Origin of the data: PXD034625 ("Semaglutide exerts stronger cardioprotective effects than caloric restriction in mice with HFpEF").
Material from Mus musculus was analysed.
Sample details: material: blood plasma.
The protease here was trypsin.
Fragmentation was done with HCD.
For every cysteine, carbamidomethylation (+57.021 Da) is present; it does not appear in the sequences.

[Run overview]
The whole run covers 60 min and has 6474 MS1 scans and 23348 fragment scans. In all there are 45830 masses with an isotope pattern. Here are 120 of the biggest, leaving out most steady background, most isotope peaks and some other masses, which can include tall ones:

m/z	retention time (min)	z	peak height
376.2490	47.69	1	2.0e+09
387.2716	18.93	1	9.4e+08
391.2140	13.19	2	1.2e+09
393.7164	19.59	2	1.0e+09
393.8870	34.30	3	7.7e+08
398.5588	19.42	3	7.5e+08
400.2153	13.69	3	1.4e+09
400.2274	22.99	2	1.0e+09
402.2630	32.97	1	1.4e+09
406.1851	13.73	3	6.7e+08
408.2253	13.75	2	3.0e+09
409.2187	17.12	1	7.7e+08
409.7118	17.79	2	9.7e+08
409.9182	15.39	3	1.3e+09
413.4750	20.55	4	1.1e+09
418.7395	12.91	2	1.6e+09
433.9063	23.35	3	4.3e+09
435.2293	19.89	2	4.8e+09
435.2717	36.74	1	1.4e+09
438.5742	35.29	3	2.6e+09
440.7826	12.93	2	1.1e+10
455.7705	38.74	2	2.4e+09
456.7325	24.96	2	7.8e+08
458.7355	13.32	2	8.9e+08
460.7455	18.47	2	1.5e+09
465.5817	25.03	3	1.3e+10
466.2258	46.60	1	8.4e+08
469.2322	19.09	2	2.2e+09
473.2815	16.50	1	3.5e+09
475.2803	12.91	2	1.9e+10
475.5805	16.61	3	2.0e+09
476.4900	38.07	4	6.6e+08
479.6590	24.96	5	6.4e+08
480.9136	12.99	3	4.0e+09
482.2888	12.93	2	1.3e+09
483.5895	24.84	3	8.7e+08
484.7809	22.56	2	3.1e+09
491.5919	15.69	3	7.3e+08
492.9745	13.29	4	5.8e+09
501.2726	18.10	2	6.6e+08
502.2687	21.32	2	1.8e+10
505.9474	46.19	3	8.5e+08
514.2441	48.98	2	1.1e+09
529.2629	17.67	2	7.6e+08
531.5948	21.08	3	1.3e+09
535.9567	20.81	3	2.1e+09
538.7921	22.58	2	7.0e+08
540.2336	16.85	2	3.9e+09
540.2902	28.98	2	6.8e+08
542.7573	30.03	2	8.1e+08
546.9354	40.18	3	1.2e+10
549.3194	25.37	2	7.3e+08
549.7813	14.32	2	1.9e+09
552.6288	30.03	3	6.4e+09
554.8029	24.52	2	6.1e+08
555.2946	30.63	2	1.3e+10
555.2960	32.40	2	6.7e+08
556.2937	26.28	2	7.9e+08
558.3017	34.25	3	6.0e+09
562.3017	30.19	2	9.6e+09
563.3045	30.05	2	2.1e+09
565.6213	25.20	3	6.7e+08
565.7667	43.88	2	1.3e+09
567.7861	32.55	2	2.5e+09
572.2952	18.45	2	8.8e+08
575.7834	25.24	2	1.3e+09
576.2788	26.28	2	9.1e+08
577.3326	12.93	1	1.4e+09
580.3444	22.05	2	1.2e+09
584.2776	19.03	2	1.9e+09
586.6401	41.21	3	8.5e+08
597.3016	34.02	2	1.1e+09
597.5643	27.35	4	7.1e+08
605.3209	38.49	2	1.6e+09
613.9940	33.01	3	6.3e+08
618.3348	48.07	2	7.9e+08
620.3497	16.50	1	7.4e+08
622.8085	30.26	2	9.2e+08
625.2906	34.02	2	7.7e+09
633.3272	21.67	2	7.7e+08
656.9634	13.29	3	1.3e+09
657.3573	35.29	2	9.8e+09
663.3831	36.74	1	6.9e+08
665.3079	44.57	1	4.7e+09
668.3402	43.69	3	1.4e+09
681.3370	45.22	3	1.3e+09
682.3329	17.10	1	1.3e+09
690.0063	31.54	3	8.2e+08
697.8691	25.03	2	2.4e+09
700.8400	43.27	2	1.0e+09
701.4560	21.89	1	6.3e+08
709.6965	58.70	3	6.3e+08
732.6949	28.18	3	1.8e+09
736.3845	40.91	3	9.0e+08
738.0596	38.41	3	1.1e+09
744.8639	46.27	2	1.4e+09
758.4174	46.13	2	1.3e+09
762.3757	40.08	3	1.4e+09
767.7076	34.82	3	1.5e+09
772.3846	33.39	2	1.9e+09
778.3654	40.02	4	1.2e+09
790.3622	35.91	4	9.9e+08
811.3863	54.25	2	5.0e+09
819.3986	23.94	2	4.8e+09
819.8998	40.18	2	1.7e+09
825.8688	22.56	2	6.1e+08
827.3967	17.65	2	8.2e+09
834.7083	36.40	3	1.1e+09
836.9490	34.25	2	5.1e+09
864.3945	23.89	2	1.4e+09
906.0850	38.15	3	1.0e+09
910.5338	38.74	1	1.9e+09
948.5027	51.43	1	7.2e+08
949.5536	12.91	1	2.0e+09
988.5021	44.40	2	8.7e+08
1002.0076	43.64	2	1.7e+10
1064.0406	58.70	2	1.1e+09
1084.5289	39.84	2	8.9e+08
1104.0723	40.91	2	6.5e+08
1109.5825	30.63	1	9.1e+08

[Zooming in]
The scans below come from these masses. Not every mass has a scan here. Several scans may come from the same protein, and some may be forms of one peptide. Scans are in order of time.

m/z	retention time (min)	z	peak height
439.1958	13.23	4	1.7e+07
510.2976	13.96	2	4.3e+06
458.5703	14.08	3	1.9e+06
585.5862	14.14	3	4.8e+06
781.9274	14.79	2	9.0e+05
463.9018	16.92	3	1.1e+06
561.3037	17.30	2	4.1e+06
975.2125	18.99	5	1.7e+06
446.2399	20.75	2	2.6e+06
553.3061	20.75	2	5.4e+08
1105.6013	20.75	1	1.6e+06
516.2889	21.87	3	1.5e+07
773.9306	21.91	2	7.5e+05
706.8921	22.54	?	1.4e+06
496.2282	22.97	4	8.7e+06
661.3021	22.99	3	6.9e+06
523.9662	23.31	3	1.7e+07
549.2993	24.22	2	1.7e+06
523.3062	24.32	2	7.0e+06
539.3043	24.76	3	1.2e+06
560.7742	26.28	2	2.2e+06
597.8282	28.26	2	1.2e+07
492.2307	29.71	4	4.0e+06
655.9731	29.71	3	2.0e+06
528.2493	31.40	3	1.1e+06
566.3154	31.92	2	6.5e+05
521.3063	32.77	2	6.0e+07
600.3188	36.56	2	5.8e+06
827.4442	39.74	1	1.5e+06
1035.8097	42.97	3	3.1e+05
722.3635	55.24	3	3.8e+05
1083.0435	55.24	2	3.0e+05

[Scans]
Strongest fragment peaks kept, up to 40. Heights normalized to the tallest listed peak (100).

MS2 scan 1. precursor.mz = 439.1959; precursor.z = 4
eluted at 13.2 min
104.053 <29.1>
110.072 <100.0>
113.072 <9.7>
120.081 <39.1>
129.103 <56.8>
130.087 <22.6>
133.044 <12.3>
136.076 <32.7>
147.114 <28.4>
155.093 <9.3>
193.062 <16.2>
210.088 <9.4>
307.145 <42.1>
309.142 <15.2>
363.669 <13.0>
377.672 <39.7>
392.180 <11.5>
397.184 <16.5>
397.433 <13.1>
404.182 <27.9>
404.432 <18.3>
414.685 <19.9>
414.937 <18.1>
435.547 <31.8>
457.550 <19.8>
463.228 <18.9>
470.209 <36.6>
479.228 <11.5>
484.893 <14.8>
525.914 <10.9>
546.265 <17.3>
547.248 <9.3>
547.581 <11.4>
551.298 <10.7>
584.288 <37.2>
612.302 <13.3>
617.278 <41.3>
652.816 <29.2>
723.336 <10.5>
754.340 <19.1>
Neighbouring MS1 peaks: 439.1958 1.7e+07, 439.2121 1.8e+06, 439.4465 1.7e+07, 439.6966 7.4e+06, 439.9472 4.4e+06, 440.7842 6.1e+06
Top hit: NGM[+15.9949]MHGDKIHFYCK
Probability correct: 55%
Next best: NGMM[+15.9949]HGDKIHFYCK, 40%
The peaks do not settle the modification site.
From: Beta-2-glycoprotein 1 (Apoh, Q01339)
Assigned peaks for the first candidate:
110.072  immonium H
129.103  y1-H2O
307.145  y2
617.278  y4
377.672  y5²⁺
120.081  immonium F
584.288  y9²⁺
470.209  y3
136.076  immonium Y
435.547  y10³⁺
652.816  y10²⁺
104.053  immonium M
147.114  y1
130.087  y1-NH3
754.340  y5
309.142  y4²⁺
133.044  immonium C(cam)
479.228  y11³⁺
547.581  y13³⁺ isotope
547.248  y13³⁺

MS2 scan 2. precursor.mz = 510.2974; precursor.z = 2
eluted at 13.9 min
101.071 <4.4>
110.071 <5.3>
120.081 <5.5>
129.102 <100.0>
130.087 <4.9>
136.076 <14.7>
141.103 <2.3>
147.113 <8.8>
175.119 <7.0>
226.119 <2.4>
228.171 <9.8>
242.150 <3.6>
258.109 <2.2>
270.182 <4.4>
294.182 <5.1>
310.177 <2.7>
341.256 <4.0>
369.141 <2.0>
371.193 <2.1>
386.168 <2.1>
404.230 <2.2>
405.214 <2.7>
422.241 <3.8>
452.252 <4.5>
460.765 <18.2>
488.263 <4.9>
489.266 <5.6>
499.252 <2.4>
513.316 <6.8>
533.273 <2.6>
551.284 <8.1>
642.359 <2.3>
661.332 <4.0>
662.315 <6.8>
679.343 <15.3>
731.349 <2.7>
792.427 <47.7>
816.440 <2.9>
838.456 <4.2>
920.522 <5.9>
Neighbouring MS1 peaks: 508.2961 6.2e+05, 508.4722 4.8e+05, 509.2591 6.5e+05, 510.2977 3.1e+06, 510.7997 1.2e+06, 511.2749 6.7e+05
Top hit: VKIQEQFK
Probability correct: 99%
From: Beta-2-glycoprotein 1 (Apoh, Q01339)
Assigned peaks:
129.102  y1-H2O
792.427  y6
460.765  y7²⁺
679.343  y5
228.171  b2
147.113  y1
551.284  y4
662.315  y5-NH3
920.522  y7
120.081  immonium F
294.182  y2
130.087  y1-NH3
452.252  y7-NH3²⁺
101.071  immonium Q
661.332  y5-H2O
341.256  b3
422.241  y3
242.150  internal IQ
405.214  y3-NH3
533.273  y4-H2O
499.252  internal IQEQ
258.109  internal QE
404.230  y3-H2O
371.193  internal IQE
386.168  internal QEQ

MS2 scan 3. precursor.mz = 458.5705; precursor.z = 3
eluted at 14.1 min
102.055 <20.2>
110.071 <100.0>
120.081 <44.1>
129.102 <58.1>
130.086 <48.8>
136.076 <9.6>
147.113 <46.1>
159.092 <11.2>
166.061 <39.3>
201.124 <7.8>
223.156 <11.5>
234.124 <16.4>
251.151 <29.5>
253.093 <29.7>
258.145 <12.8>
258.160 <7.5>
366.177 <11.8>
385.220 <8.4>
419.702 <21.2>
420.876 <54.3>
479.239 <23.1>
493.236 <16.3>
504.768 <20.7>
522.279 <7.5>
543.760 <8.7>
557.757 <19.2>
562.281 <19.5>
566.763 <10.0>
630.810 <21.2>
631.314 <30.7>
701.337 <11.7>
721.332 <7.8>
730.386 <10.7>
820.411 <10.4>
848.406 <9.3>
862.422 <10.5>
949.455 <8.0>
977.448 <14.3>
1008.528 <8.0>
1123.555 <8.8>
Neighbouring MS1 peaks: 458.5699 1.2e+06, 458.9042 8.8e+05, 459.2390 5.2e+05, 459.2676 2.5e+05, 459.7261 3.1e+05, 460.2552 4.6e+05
Top hit: IHDIRW[+15.9949]NFEK
Probability correct: 40%
From: Glutathione peroxidase 3 (Gpx3, P46412), if the peptide is right
Assigned peaks:
110.071  immonium H
129.102  y1-H2O
420.876  y9³⁺
130.086  y1-NH3
147.113  y1
120.081  immonium F
631.314  y9²⁺ isotope
253.093  internal HD
251.151  b2
630.810  y9²⁺
504.768  y7²⁺
102.055  immonium E
562.281  y8²⁺
258.145  y2-H2O
366.177  b3
223.156  a2
159.092  immonium W
820.411  b6-NH3
1123.555  y8
385.220  internal DIR
1008.528  y7
721.332  y5-H2O
522.279  internal HDIR

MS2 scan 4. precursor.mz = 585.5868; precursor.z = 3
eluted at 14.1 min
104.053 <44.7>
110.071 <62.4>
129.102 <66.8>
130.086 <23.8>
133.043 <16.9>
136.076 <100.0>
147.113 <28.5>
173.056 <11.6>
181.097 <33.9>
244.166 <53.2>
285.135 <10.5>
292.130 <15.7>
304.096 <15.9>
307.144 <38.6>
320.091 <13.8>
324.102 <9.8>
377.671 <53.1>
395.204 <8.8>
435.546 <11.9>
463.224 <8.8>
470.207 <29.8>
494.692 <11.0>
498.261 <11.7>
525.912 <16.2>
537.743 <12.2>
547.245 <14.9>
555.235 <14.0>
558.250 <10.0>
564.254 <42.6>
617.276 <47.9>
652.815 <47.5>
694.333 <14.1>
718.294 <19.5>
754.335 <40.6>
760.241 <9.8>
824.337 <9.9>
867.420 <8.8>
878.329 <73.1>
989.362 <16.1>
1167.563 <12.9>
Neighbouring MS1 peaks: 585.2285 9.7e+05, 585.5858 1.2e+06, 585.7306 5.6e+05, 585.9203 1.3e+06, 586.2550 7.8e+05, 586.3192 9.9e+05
Top hit: N[+0.9840]GM[+15.9949]MHGDKIHFYCK
Probability correct: 60%
Next best: N[+0.9840]GMM[+15.9949]HGDKIHFYCK, 35%
The peaks do not settle the modification site.
From: Beta-2-glycoprotein 1 (Apoh, Q01339)
Assigned peaks for the first candidate:
136.076  immonium Y
129.102  y1-H2O
110.071  immonium H
377.671  y5²⁺
617.276  y4
652.815  y10²⁺
104.053  immonium M
564.254  precursor-CH4SO³⁺
754.335  y5
307.144  y2
470.207  y3
147.113  y1
130.086  y1-NH3
133.043  immonium C(cam)
547.245  y13³⁺
320.091  b3
1167.563  y9
498.261  y7²⁺
173.056  b2
285.135  internal HF
824.337  b8-CH4SO
324.102  internal YC
760.241  b7
867.420  y6

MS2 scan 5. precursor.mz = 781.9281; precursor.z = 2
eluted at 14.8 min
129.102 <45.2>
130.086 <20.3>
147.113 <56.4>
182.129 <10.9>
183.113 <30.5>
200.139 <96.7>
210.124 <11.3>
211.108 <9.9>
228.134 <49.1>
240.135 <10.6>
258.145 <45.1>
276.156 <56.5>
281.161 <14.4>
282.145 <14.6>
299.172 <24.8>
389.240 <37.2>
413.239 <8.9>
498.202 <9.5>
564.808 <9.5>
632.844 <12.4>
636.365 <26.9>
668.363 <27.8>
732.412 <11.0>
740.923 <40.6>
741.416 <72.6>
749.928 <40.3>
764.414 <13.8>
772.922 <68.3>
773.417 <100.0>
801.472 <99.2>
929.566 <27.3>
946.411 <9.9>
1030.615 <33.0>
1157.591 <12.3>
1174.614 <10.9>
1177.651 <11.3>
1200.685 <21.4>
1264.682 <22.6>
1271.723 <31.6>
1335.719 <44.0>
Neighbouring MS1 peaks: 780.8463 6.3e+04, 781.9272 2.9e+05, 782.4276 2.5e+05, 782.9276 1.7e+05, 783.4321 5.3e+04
Top hit: QVASM[+15.9949]TKPTTIIEK
Probability correct: 99%
From: Fatty acid-binding protein, heart (Fabp3, P11404)
Assigned peaks:
773.417  precursor-NH3²⁺
801.472  y7
200.139  a2
772.922  precursor-H2O²⁺
276.156  y2
147.113  y1
228.134  b2
129.102  y1-H2O
258.145  y2-H2O
1335.719  y12
749.928  precursor-CH4SO²⁺
389.240  y3
1030.615  y9
1271.723  y12-CH4SO
668.363  y12²⁺
929.566  y8
636.365  y12-CH4SO²⁺
299.172  b3
1264.682  y11
1200.685  y11-CH4SO
130.086  y1-NH3
282.145  b3-NH3
281.161  b3-H2O
632.844  y11²⁺
1157.591  b11-NH3
210.124  b2-H2O
1177.651  y10
1174.614  b11
211.108  b2-NH3
413.239  internal PTTI

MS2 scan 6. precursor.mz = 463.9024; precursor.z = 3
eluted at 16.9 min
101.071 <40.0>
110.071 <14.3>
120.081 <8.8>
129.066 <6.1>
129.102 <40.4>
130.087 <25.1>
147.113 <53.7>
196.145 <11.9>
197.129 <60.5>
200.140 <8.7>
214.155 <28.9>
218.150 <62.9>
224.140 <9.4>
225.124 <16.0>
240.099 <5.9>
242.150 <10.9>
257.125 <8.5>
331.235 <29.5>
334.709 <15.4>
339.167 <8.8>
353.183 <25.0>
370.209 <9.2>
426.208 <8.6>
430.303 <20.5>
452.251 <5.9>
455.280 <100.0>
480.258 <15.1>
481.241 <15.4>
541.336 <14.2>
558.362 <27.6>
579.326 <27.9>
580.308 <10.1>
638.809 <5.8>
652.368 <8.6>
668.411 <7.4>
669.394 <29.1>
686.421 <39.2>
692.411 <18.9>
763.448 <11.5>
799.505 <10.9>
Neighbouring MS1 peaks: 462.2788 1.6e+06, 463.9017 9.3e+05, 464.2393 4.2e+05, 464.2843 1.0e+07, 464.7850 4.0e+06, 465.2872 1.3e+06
Top hit: IHDIRW[+31.9898]NFEK
Probability correct: 35%
From: Glutathione peroxidase 3 (Gpx3, P46412), if the peptide is right
Assigned peaks:
147.113  y1
129.102  y1-H2O
130.087  y1-NH3
110.071  immonium H
120.081  immonium F
426.208  y9³⁺
638.809  y9²⁺

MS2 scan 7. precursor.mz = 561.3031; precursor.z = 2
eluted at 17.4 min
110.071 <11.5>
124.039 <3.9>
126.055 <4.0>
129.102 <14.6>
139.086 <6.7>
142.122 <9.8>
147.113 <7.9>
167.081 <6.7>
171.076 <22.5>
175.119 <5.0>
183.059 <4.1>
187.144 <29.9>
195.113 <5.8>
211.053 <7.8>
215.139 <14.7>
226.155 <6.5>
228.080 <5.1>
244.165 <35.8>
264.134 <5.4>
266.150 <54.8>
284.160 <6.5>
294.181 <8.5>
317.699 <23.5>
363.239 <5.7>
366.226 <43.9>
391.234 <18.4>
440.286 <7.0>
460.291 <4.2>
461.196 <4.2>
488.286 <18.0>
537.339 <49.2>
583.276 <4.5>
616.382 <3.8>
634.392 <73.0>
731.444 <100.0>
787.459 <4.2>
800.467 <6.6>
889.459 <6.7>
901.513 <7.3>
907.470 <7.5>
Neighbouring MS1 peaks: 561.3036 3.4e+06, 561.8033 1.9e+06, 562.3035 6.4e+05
Top hit: ITCP[+15.9949]PPPVPK
Probability correct: 70%
From: Beta-2-glycoprotein 1 (Apoh, Q01339), if the peptide is right
Assigned peaks:
634.392  y6
537.339  y5
244.165  y2
187.144  a2
317.699  y6²⁺
391.234  internal PPPV
488.286  internal PPPVP
215.139  b2
129.102  y1-H2O
294.181  internal PPV
147.113  y1
907.470  y8
440.286  y4
226.155  y2-H2O

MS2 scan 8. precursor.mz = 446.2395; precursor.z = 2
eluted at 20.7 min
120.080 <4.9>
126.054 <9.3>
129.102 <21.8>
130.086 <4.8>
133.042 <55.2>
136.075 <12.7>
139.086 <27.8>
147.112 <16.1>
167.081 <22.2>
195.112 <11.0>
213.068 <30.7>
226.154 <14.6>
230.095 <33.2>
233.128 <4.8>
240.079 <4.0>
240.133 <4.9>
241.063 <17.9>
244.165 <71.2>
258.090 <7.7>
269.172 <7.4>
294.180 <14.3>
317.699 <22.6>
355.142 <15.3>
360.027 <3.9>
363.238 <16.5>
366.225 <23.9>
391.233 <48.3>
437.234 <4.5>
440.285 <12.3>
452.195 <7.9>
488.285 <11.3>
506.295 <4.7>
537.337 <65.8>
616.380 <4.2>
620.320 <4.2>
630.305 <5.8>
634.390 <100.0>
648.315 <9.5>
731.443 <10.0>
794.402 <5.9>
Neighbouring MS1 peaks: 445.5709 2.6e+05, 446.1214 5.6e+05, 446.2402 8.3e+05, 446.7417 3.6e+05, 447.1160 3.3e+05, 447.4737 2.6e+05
Top hit: CPPPPVPK
Probability correct: 99%
From: Beta-2-glycoprotein 1 (Apoh, Q01339)
Assigned peaks:
634.390  y6
244.165  y2
537.337  y5
133.042  a1
391.233  internal PPPV
230.095  a2
366.225  y7²⁺
317.699  y6²⁺
129.102  y1-H2O
147.112  y1
355.142  b3
226.154  y2-H2O
294.180  internal PPV
440.285  y4
488.285  internal PPPPV
195.112  internal PP
731.443  y7
648.315  b6
452.195  b4
258.090  b2
269.172  y5²⁺
630.305  b6-H2O
130.086  y1-NH3
437.234  precursor-H2O²⁺
620.320  a6
240.079  b2-H2O

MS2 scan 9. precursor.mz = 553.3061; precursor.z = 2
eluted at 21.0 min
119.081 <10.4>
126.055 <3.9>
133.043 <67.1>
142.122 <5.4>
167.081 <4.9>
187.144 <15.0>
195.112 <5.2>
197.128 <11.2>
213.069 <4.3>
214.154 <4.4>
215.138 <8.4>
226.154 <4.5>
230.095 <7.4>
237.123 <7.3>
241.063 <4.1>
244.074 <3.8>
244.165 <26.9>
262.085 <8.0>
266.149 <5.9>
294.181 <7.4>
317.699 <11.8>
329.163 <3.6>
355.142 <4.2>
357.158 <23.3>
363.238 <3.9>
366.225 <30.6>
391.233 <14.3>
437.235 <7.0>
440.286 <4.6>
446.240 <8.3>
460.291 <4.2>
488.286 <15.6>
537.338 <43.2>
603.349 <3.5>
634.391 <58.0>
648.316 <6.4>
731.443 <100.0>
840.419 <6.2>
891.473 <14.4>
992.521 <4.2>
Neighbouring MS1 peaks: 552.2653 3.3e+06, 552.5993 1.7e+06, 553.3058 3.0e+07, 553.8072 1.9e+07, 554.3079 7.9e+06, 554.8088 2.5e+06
Against scan 8, the neutral mass is about 214.13 Da heavier. The two peak together, so the shorter may have broken off the longer in the ion source. Shared peaks include scan 8's y2, y4, y5, y6, y6²⁺, y7 and y7²⁺.
Top hit: ITCPPPPVPK
Probability correct: 99%
From: Beta-2-glycoprotein 1 (Apoh, Q01339)
Assigned peaks:
731.443  y7
133.043  immonium C(cam)
634.391  y6
537.338  y5
366.225  y7²⁺
244.165  y2
357.158  b3-H2O
488.286  internal PPPPV
187.144  a2
891.473  y8
391.233  internal PPPV
317.699  y6²⁺
197.128  b2-H2O
215.138  b2
446.240  y8²⁺
262.085  internal TC
294.181  internal PPV
648.316  b6-H2O
195.112  internal PP
440.286  y4
226.154  y2-H2O
992.521  y9
355.142  internal CPP
244.074  internal TC-H2O

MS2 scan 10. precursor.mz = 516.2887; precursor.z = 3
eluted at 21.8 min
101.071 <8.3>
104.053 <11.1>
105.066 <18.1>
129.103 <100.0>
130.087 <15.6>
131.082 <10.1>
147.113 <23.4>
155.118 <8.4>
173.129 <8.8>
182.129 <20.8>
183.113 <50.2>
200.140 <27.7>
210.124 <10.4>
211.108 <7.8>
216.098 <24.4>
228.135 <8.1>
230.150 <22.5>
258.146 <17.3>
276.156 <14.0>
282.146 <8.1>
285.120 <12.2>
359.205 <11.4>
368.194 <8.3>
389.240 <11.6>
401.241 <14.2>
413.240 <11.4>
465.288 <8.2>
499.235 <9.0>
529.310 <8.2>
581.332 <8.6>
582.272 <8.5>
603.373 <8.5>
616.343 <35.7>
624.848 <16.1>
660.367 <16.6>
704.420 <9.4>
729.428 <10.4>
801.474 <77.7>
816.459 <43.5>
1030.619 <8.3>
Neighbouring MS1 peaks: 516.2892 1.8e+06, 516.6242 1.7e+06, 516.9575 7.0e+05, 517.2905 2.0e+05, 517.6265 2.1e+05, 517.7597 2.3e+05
Against scan 5, this peptide measures about 16.00 Da lighter. The peaks in common include that scan's b2, y1, y2, y3, y7 and y9. Moved by the same mass, divided by the ion's charge: that scan's y11²⁺ to 624.848, y12²⁺ to 660.367.
Top hit: QVASMTKPTTIIEK
Probability correct: 99%
From: Fatty acid-binding protein, heart (Fabp3, P11404)
Assigned peaks:
129.103  y1-H2O
801.474  y7
200.140  a2
147.113  y1
230.150  internal TK
258.146  y2-H2O
660.367  y12²⁺
624.848  y11²⁺
130.087  y1-NH3
401.241  y7²⁺
276.156  y2
389.240  y3
413.240  internal PTTI
104.053  immonium M
210.124  b2-H2O
704.420  y6
499.235  b5-H2O
581.332  y10²⁺
603.373  y5
1030.619  y9
101.071  a1
368.194  b4-H2O
465.288  y8²⁺
282.146  b3-NH3
228.135  b2
211.108  b2-NH3

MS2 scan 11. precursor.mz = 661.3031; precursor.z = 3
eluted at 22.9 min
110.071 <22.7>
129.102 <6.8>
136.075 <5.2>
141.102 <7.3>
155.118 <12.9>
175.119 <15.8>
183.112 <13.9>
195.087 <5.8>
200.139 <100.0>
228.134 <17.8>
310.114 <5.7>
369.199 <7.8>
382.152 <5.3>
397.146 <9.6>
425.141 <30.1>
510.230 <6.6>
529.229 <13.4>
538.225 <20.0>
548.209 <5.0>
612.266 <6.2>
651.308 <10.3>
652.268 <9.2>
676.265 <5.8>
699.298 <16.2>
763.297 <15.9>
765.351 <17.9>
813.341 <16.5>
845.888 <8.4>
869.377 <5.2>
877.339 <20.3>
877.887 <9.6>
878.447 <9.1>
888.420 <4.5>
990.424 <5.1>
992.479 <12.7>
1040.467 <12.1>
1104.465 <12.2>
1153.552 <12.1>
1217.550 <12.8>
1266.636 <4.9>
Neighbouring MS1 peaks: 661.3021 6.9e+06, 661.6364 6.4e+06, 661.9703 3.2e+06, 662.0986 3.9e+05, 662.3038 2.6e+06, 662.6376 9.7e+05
Top hit: NIDDGHIININSM[+15.9949]CGHR
Probability correct: 99%
From: Dehydrogenase/reductase SDR family member 11 (Dhrs11, Q3U0B3)
Assigned peaks:
200.139  a2
425.141  internal DDGH
110.071  immonium H
877.339  y7
765.351  b7
228.134  b2
813.341  y7-CH4SO
699.298  y6-CH4SO
763.297  y6
175.119  y1
529.229  y4
1217.550  y10
992.479  b9
1104.465  y9
1040.467  y9-CH4SO
1153.552  y10-CH4SO
877.887  y15²⁺
652.268  b6
845.888  y15-CH4SO²⁺
369.199  y3
612.266  y5-CH4SO
195.087  internal GH
676.265  y5
310.114  internal DGH
382.152  y6²⁺
869.377  y15-NH3²⁺
990.424  y8
1266.636  y11-CH4SO

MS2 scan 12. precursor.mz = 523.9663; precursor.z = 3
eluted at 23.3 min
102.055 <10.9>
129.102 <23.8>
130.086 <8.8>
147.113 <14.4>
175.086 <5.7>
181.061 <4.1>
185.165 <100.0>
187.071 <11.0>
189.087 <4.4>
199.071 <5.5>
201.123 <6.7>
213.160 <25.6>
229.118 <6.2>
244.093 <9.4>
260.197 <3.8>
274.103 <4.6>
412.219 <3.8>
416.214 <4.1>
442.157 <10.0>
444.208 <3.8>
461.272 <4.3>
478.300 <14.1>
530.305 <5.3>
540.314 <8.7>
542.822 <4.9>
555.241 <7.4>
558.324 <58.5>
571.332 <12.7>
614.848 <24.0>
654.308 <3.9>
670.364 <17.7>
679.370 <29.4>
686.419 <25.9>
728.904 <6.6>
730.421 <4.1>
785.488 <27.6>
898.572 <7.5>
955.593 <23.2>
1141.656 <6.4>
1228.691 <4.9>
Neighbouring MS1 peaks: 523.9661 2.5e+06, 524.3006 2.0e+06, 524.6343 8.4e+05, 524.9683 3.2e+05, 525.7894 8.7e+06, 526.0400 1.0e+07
Top hit: LVESGEGLVKPGGSLK
Probability correct: 99%
From: a variant or close relative of Ig-like domain-containing protein (Q9D8L4)
Assigned peaks:
185.165  a2
558.324  y6
679.370  y14²⁺
785.488  y8
686.419  y7
213.160  b2
614.848  y13²⁺
129.102  y1-H2O
955.593  y10
670.364  y14-H2O²⁺
147.113  y1
478.300  y10²⁺
571.332  y12²⁺
187.071  internal GE
102.055  immonium E
244.093  internal GEG
130.086  y1-NH3
540.314  y6-H2O
898.572  y9
201.123  internal SL
728.904  y15²⁺
1141.656  y12
229.118  internal VE
542.822  y11²⁺
1228.691  y13
274.103  internal ESG
461.272  y5
654.308  b7-H2O
260.197  y2
412.219  internal PGGSL

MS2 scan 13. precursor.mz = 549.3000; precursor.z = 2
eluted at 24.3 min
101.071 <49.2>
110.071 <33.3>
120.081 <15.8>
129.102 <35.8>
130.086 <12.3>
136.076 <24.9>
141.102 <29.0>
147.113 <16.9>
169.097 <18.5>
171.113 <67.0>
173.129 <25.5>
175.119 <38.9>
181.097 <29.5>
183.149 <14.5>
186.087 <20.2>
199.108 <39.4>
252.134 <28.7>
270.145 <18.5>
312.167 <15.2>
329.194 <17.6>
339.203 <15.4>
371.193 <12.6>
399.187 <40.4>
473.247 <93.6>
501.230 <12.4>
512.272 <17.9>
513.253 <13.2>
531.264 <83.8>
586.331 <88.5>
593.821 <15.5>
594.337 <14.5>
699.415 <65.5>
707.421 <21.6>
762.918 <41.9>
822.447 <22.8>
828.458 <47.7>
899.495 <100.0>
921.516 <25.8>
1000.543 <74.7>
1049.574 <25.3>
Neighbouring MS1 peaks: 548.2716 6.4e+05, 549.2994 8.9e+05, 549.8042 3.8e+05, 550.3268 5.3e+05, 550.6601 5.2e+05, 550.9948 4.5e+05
Top hit: PTAELLGSPGR
Probability correct: 99%
From: Glutathione peroxidase 3 (Gpx3, P46412)
Assigned peaks:
899.495  y9
473.247  y5
586.331  y6
1000.543  y10
171.113  a2
699.415  y7
828.458  y8
399.187  b4
199.108  b2
175.119  y1
181.097  b2-H2O
252.134  b3-H2O
270.145  b3
512.272  b5
329.194  y3
312.167  y3-NH3
371.193  a4

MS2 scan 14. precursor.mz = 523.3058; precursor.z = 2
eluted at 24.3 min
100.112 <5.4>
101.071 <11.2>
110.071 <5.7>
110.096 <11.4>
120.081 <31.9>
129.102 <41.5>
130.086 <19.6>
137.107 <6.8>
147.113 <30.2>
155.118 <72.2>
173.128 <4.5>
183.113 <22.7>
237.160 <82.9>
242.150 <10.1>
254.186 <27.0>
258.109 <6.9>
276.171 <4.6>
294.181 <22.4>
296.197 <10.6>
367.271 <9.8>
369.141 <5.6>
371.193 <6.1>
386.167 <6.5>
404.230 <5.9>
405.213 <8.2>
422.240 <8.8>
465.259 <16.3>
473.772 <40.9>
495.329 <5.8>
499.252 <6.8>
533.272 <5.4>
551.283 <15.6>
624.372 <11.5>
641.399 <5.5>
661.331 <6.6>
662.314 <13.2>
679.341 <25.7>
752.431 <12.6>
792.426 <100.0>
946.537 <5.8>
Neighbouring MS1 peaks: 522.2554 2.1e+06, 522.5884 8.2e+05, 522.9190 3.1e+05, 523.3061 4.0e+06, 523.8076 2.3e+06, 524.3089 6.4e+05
Top hit: not identified

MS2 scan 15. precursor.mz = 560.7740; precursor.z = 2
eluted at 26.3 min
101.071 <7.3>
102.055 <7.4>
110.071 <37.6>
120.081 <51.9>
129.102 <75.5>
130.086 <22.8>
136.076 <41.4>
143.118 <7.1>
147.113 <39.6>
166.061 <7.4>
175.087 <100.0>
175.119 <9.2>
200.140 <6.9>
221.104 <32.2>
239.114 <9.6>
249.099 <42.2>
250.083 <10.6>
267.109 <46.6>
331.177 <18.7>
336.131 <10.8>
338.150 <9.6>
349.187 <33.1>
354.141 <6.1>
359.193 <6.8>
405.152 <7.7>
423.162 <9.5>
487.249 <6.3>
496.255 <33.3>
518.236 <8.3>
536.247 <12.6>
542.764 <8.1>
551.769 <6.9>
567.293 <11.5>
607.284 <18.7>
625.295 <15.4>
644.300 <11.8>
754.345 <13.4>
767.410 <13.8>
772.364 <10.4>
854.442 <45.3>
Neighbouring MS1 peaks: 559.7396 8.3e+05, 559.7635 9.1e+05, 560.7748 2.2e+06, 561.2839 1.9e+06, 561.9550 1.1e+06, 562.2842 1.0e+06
Top hit: EHSSLAFW[+15.9949]K
Probability correct: 90%
From: Beta-2-glycoprotein 1 (Apoh, Q01339)
Assigned peaks:
129.102  y1-H2O
120.081  immonium F
267.109  b2
854.442  y7
249.099  b2-H2O
147.113  y1
110.071  immonium H
496.255  y3
349.187  y2
130.086  y1-NH3
607.284  b6-H2O
331.177  y2-H2O
625.295  b6
767.410  y6
536.247  b5-H2O
567.293  y4
336.131  b3-H2O
772.364  b7
239.114  a2
423.162  b4-H2O
102.055  a1
551.769  precursor-H2O²⁺
359.193  internal SSLA
487.249  y8-H2O²⁺
354.141  b3

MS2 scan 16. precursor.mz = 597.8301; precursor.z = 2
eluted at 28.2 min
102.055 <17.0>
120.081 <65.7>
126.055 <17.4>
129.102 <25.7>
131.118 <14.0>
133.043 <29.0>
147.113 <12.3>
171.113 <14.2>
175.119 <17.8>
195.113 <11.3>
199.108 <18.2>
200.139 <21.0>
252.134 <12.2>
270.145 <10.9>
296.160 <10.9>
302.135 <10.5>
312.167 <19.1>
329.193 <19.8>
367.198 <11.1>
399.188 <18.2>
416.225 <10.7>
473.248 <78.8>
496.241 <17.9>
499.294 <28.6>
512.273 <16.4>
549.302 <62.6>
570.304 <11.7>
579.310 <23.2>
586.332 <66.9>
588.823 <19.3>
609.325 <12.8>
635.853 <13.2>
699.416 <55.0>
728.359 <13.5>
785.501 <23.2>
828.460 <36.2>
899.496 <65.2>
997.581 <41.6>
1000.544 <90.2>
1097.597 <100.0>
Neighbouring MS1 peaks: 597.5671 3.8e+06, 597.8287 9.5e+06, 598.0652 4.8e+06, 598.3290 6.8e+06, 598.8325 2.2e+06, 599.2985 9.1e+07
Compared with scan 13, this peptide measures about 97.06 Da heavier. Shared peaks include scan 13's y1, y3, y5, y6, y7, y8, y9 and y10. Moved by the same mass: scan 13's b2 to 296.160 (b3 here), b3 to 367.198 (b4 here), b4 to 496.241 (b5 here), b5 to 609.325 (b6 here).
Top hit: PPTAELLGSPGR
Probability correct: 99%
From: Glutathione peroxidase 3 (Gpx3, P46412)
Assigned peaks:
1097.597  y11
1000.544  y10
473.248  y5
586.332  y6
899.496  y9
549.302  y11²⁺
699.416  y7
828.460  y8
329.193  y3
588.823  precursor-H2O²⁺
312.167  y3-NH3
199.108  internal PT
399.188  internal PTAE
496.241  b5
175.119  y1
102.055  immonium E
512.273  internal PTAEL
171.113  internal LG
609.325  b6
252.134  internal PTA-H2O
195.113  b2
367.198  b4
270.145  internal PTA
296.160  b3
416.225  y4
302.135  internal TAE

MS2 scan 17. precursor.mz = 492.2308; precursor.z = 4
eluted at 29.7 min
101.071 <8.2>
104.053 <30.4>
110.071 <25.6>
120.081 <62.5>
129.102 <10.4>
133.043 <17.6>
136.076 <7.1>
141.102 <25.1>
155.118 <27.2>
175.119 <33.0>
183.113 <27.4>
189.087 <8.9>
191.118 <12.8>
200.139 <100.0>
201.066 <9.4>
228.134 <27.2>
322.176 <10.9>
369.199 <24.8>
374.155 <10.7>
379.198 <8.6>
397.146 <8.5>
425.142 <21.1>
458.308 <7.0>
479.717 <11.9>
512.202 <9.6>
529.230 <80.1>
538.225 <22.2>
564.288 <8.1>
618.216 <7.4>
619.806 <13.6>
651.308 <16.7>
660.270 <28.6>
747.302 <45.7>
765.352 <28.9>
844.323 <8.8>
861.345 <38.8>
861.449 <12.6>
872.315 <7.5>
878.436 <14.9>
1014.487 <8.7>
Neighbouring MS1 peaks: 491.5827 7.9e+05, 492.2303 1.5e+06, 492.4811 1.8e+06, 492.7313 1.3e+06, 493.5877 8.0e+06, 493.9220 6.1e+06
Compared with scan 11, the neutral mass is about 15.99 Da lighter. The peaks in common include that scan's b2, b7, y1, y3 and y4. Moved by the same mass, divided by the ion's charge: that scan's y5 to 660.270, y6 to 747.302, y6²⁺ to 374.155, y7 to 861.345.
Top hit: NIDDGHIININSMCGHR
Probability correct: 99%
From: Dehydrogenase/reductase SDR family member 11 (Dhrs11, Q3U0B3)
Assigned peaks:
200.139  a2
529.230  y4
747.302  y6
861.345  y7
175.119  y1
104.053  immonium M
765.352  b7
660.270  y5
228.134  b2
110.071  immonium H
369.199  y3
425.142  internal DDGH
133.043  immonium C(cam)
878.436  b8
374.155  y6²⁺
512.202  y4-NH3
844.323  y7-NH3

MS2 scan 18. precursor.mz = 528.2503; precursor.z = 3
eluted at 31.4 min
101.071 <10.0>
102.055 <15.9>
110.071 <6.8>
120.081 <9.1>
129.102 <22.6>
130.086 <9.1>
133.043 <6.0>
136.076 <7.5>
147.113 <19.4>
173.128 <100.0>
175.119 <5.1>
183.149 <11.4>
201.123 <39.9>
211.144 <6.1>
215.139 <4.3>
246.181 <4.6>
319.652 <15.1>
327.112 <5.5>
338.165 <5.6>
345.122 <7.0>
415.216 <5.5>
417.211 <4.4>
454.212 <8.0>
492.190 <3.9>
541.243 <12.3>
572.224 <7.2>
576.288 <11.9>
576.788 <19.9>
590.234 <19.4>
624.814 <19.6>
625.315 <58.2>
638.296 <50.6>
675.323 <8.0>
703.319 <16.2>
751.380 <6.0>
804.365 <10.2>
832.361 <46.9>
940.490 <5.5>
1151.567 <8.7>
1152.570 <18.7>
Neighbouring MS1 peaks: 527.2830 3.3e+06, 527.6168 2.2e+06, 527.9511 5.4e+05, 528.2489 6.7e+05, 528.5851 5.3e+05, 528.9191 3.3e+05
Top hit: CRDGTIEIPSCFK
Probability correct: 99%
From: Beta-2-glycoprotein 1 (Apoh, Q01339)
Assigned peaks:
638.296  y5
832.361  b7
129.102  y1-H2O
590.234  b5
147.113  y1
703.319  b6
102.055  immonium E
319.652  y5²⁺
541.243  y4
576.288  y10²⁺
804.365  a7
130.086  y1-NH3
120.081  immonium F
1151.567  y10
454.212  y3
675.323  a6
572.224  b5-H2O
345.122  internal PSC
133.043  a1
751.380  y6
327.112  internal PSC-H2O
492.190  internal PSCF

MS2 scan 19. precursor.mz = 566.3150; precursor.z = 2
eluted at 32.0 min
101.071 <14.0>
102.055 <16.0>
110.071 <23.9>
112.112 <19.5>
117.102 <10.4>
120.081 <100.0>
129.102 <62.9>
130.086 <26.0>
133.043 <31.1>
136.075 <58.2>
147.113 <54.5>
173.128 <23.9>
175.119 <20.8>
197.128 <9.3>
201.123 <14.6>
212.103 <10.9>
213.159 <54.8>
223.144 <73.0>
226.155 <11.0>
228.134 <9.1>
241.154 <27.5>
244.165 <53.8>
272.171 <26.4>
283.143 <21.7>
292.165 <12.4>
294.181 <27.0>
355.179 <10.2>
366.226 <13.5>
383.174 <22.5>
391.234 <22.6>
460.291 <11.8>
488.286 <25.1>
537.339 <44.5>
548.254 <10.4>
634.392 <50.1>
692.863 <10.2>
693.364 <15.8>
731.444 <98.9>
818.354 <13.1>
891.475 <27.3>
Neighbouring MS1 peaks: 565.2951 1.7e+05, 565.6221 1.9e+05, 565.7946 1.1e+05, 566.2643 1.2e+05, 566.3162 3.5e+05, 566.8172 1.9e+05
Against scan 9, this peptide measures about 26.02 Da heavier. The peaks in common include scan 9's y2, y5, y6, y7, y7²⁺ and y8. Moved by the same mass: scan 9's b2 to 241.154.
Top hit: [+26.0157]-ITCPPPPVPK
Probability correct: 85%
From: Beta-2-glycoprotein 1 (Apoh, Q01339)
Assigned peaks:
731.444  y7
223.144  b2-H2O
129.102  y1-H2O
213.159  a2
147.113  y1
244.165  y2
634.392  y6
537.339  y5
133.043  immonium C(cam)
241.154  b2
891.475  y8
294.181  internal PPV
130.086  y1-NH3
488.286  internal PPPPV
391.234  internal PPPV
383.174  b3-H2O
112.112  a1
366.226  y7²⁺
292.165  internal PPP
226.155  y2-H2O
197.128  internal PV

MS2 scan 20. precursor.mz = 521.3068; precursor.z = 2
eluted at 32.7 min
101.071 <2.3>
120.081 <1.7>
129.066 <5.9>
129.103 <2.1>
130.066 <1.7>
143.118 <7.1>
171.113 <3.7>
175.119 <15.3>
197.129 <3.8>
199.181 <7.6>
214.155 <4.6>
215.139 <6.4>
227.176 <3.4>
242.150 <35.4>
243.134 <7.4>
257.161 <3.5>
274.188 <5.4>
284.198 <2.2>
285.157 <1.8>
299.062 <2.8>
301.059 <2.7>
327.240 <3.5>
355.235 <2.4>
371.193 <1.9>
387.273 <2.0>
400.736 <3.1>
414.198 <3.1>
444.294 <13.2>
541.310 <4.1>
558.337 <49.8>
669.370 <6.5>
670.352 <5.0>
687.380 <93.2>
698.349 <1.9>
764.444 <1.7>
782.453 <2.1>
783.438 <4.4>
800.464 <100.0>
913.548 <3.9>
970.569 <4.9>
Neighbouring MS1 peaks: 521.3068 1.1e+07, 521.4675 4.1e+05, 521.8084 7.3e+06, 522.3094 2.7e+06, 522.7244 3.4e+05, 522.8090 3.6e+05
Top hit: AGILENGIVR
Probability correct: 99%
From: Beta-2-glycoprotein 1 (Apoh, Q01339)
Assigned peaks:
800.464  y7
687.380  y6
558.337  y5
242.150  b3
175.119  y1
444.294  y4
199.181  internal IL-CO
243.134  internal LE
143.118  internal GI-CO
669.370  y6-H2O
215.139  internal LE-CO
129.066  b2
274.188  y2
670.352  y6-NH3
970.569  y9
214.155  a3
783.438  y7-NH3
541.310  y5-NH3
913.548  y8
171.113  internal GI
327.240  a4
257.161  y2-NH3
227.176  internal IL
414.198  internal LENG
400.736  y7²⁺
355.235  b4
101.071  a2
284.198  internal GIL
782.453  y7-H2O
387.273  y3
285.157  internal NGI

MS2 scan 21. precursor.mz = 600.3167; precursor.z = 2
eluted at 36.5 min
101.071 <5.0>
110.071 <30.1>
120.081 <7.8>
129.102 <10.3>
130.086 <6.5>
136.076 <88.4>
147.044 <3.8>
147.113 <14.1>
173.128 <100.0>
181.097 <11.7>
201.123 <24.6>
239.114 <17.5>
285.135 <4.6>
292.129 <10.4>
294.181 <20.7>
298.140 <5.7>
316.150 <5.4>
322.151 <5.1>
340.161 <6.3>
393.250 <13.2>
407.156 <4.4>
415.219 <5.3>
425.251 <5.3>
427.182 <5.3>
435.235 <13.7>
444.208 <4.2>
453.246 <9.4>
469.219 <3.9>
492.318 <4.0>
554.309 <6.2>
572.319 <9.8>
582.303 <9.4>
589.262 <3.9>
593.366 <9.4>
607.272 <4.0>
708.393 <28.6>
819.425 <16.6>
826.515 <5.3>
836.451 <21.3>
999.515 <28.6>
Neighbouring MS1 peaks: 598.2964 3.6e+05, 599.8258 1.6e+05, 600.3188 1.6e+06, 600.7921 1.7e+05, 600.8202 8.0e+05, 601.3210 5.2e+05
Top hit: SLYQDTVVFK
Probability correct: 99%
From: Beta-2-glycoprotein 1 (Apoh, Q01339)
Assigned peaks:
173.128  a2
136.076  immonium Y
708.393  y6
999.515  y8
201.123  b2
836.451  y7
294.181  y2
819.425  y7-NH3
147.113  y1
393.250  y3
292.129  internal YQ
129.102  y1-H2O
593.366  y5
120.081  immonium F
130.086  y1-NH3
298.140  internal DTV-H2O
316.150  internal DTV
415.219  internal DTVV
101.071  immonium Q
407.156  internal YQD
444.208  internal QDTV
492.318  y4
607.272  b5
589.262  b5-H2O

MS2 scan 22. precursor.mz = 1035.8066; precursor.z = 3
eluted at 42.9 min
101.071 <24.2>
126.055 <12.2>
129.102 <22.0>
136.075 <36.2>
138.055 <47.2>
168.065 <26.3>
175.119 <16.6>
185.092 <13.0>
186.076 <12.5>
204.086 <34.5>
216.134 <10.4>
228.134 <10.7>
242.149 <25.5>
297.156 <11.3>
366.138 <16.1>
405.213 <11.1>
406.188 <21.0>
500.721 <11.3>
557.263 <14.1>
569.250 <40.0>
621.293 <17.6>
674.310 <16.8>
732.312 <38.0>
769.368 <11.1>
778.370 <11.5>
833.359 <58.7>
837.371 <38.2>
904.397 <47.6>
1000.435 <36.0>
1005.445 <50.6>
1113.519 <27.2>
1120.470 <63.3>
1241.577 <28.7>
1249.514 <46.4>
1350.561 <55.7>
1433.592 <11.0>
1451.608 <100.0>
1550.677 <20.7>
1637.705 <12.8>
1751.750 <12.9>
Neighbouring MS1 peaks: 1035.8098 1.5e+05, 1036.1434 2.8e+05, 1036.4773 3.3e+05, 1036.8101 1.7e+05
Top hit: DTSKNQYYLQLNSVTTEDTATYYCAR
Probability correct: 99%
From: Immunoglobulin heavy variable V3-8 (Ighv3-8, A0A075B5T0)
Assigned peaks:
1451.608  y12
1120.470  y9
833.359  y6
1350.561  y11
1005.445  y8
904.397  y7
1249.514  y10
569.250  y4
837.371  b7
732.312  y5
136.075  immonium Y
1000.435  b8
1241.577  b10
1113.519  b9
242.149  internal LQ
101.071  immonium Q
406.188  y3
1550.677  y13
621.293  b10²⁺
674.310  b6
175.119  y1
557.263  b9²⁺
1751.750  y15
1637.705  y14
778.370  b13²⁺
500.721  b8²⁺
769.368  b13-H2O²⁺
405.213  internal YLQ
1433.592  y12-H2O
228.134  internal LN
216.134  internal SK

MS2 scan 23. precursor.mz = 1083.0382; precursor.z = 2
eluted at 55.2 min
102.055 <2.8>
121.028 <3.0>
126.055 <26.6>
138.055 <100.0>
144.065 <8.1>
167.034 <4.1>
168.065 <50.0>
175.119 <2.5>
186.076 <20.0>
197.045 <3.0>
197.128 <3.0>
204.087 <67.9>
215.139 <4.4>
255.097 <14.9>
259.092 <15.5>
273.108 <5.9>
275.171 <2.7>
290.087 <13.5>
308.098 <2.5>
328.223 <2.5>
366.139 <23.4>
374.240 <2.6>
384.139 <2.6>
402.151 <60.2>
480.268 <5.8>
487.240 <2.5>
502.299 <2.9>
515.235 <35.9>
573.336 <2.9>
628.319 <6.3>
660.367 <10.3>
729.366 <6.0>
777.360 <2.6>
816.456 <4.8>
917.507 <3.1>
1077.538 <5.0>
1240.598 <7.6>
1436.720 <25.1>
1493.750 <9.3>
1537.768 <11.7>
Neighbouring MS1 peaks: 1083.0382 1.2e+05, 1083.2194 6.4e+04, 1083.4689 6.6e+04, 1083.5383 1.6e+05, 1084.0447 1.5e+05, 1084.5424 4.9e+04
Top hit: [+42.0106]-TEELITPVYCTGVSAQVQK
Probability correct: 90%
From: Calpain-1 catalytic subunit (Capn1, O35350)
Assigned peaks:
402.151  b3
515.235  b4
1436.720  y13
255.097  b2-H2O
1537.768  y14
660.367  y6
144.065  b1
1240.598  y11
628.319  b5
729.366  b6
273.108  b2
1077.538  y10
816.456  y8
917.507  y9
573.336  y5
502.299  y4
102.055  immonium E
275.171  y2
374.240  y3
384.139  b3-H2O
328.223  internal LIT
487.240  a4

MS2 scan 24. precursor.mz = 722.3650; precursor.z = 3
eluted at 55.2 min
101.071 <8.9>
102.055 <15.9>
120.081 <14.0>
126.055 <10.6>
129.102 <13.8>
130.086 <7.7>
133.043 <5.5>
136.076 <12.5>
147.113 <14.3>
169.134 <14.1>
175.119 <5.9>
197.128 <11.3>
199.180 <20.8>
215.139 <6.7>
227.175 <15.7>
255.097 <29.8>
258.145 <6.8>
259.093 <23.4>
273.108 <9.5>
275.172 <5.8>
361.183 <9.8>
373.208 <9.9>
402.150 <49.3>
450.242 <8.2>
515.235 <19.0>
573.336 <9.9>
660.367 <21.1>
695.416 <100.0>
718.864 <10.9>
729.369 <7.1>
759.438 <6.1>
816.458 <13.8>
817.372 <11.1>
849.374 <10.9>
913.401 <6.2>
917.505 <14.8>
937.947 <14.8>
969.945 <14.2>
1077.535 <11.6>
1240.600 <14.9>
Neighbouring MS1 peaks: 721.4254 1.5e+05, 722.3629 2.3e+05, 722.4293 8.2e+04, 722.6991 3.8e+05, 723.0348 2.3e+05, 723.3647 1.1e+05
The same neutral mass as scan 23, at another charge and at about the same time. The peaks in common include scan 23's b6, y2, y5, y6, y8, y9, y10 and y11.
Top hit: [+42.0106]-TEELITPVYCTGVSAQVQK
Probability correct: 99%
From: Calpain-1 catalytic subunit (Capn1, O35350)
Assigned peaks:
402.150  b3
255.097  b2-H2O
259.093  internal EE
660.367  y6
199.180  internal LI-CO
515.235  b4
102.055  immonium E
227.175  internal LI
1240.600  y11
917.505  y9
147.113  y1
169.134  internal PV-CO
129.102  y1-H2O
816.458  y8
136.076  immonium Y
1077.535  y10
197.128  internal PV
718.864  y13²⁺
573.336  y5
273.108  b2
101.071  immonium Q
130.086  y1-NH3
729.369  b6
258.145  y2-NH3
215.139  internal IT
759.438  y7
275.172  y2
133.043  immonium C(cam)

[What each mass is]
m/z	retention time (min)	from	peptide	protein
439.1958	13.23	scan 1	NGM[+15.9949]MHGDKIHFYCK (site uncertain)	Apoh
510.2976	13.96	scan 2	VKIQEQFK	Apoh
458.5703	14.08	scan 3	IHDIRW[+15.9949]NFEK (only a guess)	Gpx3, if the peptide is right
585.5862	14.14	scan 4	N[+0.9840]GM[+15.9949]MHGDKIHFYCK (site uncertain)	Apoh
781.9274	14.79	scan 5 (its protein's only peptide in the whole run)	QVASM[+15.9949]TKPTTIIEK	Fabp3 (rests on one peptide)
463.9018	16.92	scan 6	IHDIRW[+31.9898]NFEK (only a guess)	Gpx3, if the peptide is right
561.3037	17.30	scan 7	ITCP[+15.9949]PPPVPK (uncertain)	Apoh, if the peptide is right
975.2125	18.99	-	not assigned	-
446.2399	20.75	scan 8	CPPPPVPK	Apoh
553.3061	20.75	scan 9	ITCPPPPVPK	Apoh
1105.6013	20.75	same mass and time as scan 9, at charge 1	ITCPPPPVPK	Apoh
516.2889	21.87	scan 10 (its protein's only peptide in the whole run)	QVASMTKPTTIIEK	Fabp3 (rests on one peptide)
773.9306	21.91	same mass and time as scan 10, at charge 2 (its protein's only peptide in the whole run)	QVASMTKPTTIIEK	Fabp3 (rests on one peptide)
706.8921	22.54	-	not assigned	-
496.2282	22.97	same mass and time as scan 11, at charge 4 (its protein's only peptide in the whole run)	NIDDGHIININSM[+15.9949]CGHR	Dhrs11 (rests on one peptide)
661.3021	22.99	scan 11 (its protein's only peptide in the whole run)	NIDDGHIININSM[+15.9949]CGHR	Dhrs11 (rests on one peptide)
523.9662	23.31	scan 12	LVESGEGLVKPGGSLK	a variant or close relative of Ig-like domain-containing protein (Q9D8L4)
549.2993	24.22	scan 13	PTAELLGSPGR	Gpx3
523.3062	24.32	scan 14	not assigned	-
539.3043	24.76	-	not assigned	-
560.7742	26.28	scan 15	EHSSLAFW[+15.9949]K	Apoh
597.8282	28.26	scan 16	PPTAELLGSPGR	Gpx3
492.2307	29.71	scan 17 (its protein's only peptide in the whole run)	NIDDGHIININSMCGHR	Dhrs11 (rests on one peptide)
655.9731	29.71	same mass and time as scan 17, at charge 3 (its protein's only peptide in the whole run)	NIDDGHIININSMCGHR	Dhrs11 (rests on one peptide)
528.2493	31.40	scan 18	CRDGTIEIPSCFK	Apoh
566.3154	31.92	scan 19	[+26.0157]-ITCPPPPVPK	Apoh
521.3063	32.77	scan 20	AGILENGIVR	Apoh
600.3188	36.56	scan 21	SLYQDTVVFK	Apoh
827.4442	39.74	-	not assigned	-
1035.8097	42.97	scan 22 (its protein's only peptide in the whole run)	DTSKNQYYLQLNSVTTEDTATYYCAR	Ighv3-8 (rests on one peptide)
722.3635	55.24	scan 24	[+42.0106]-TEELITPVYCTGVSAQVQK	Capn1
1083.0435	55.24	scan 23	[+42.0106]-TEELITPVYCTGVSAQVQK	Capn1

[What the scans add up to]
- Scans 1, 2, 4, 8, 9, 15, 18, 19, 20 and 21: 8 peptides of Beta-2-glycoprotein 1 (Apoh, Q01339). These scans cover residues 87-96, 140-149, 164-173, 280-301 and 315-336 of its 345 residues. Scan 7 may belong here too.
- Scans 13 and 16: 2 peptides of Glutathione peroxidase 3 (Gpx3, P46412). These scans cover residues 157-168 of its 226 residues. Scans 3 and 6 may belong here too.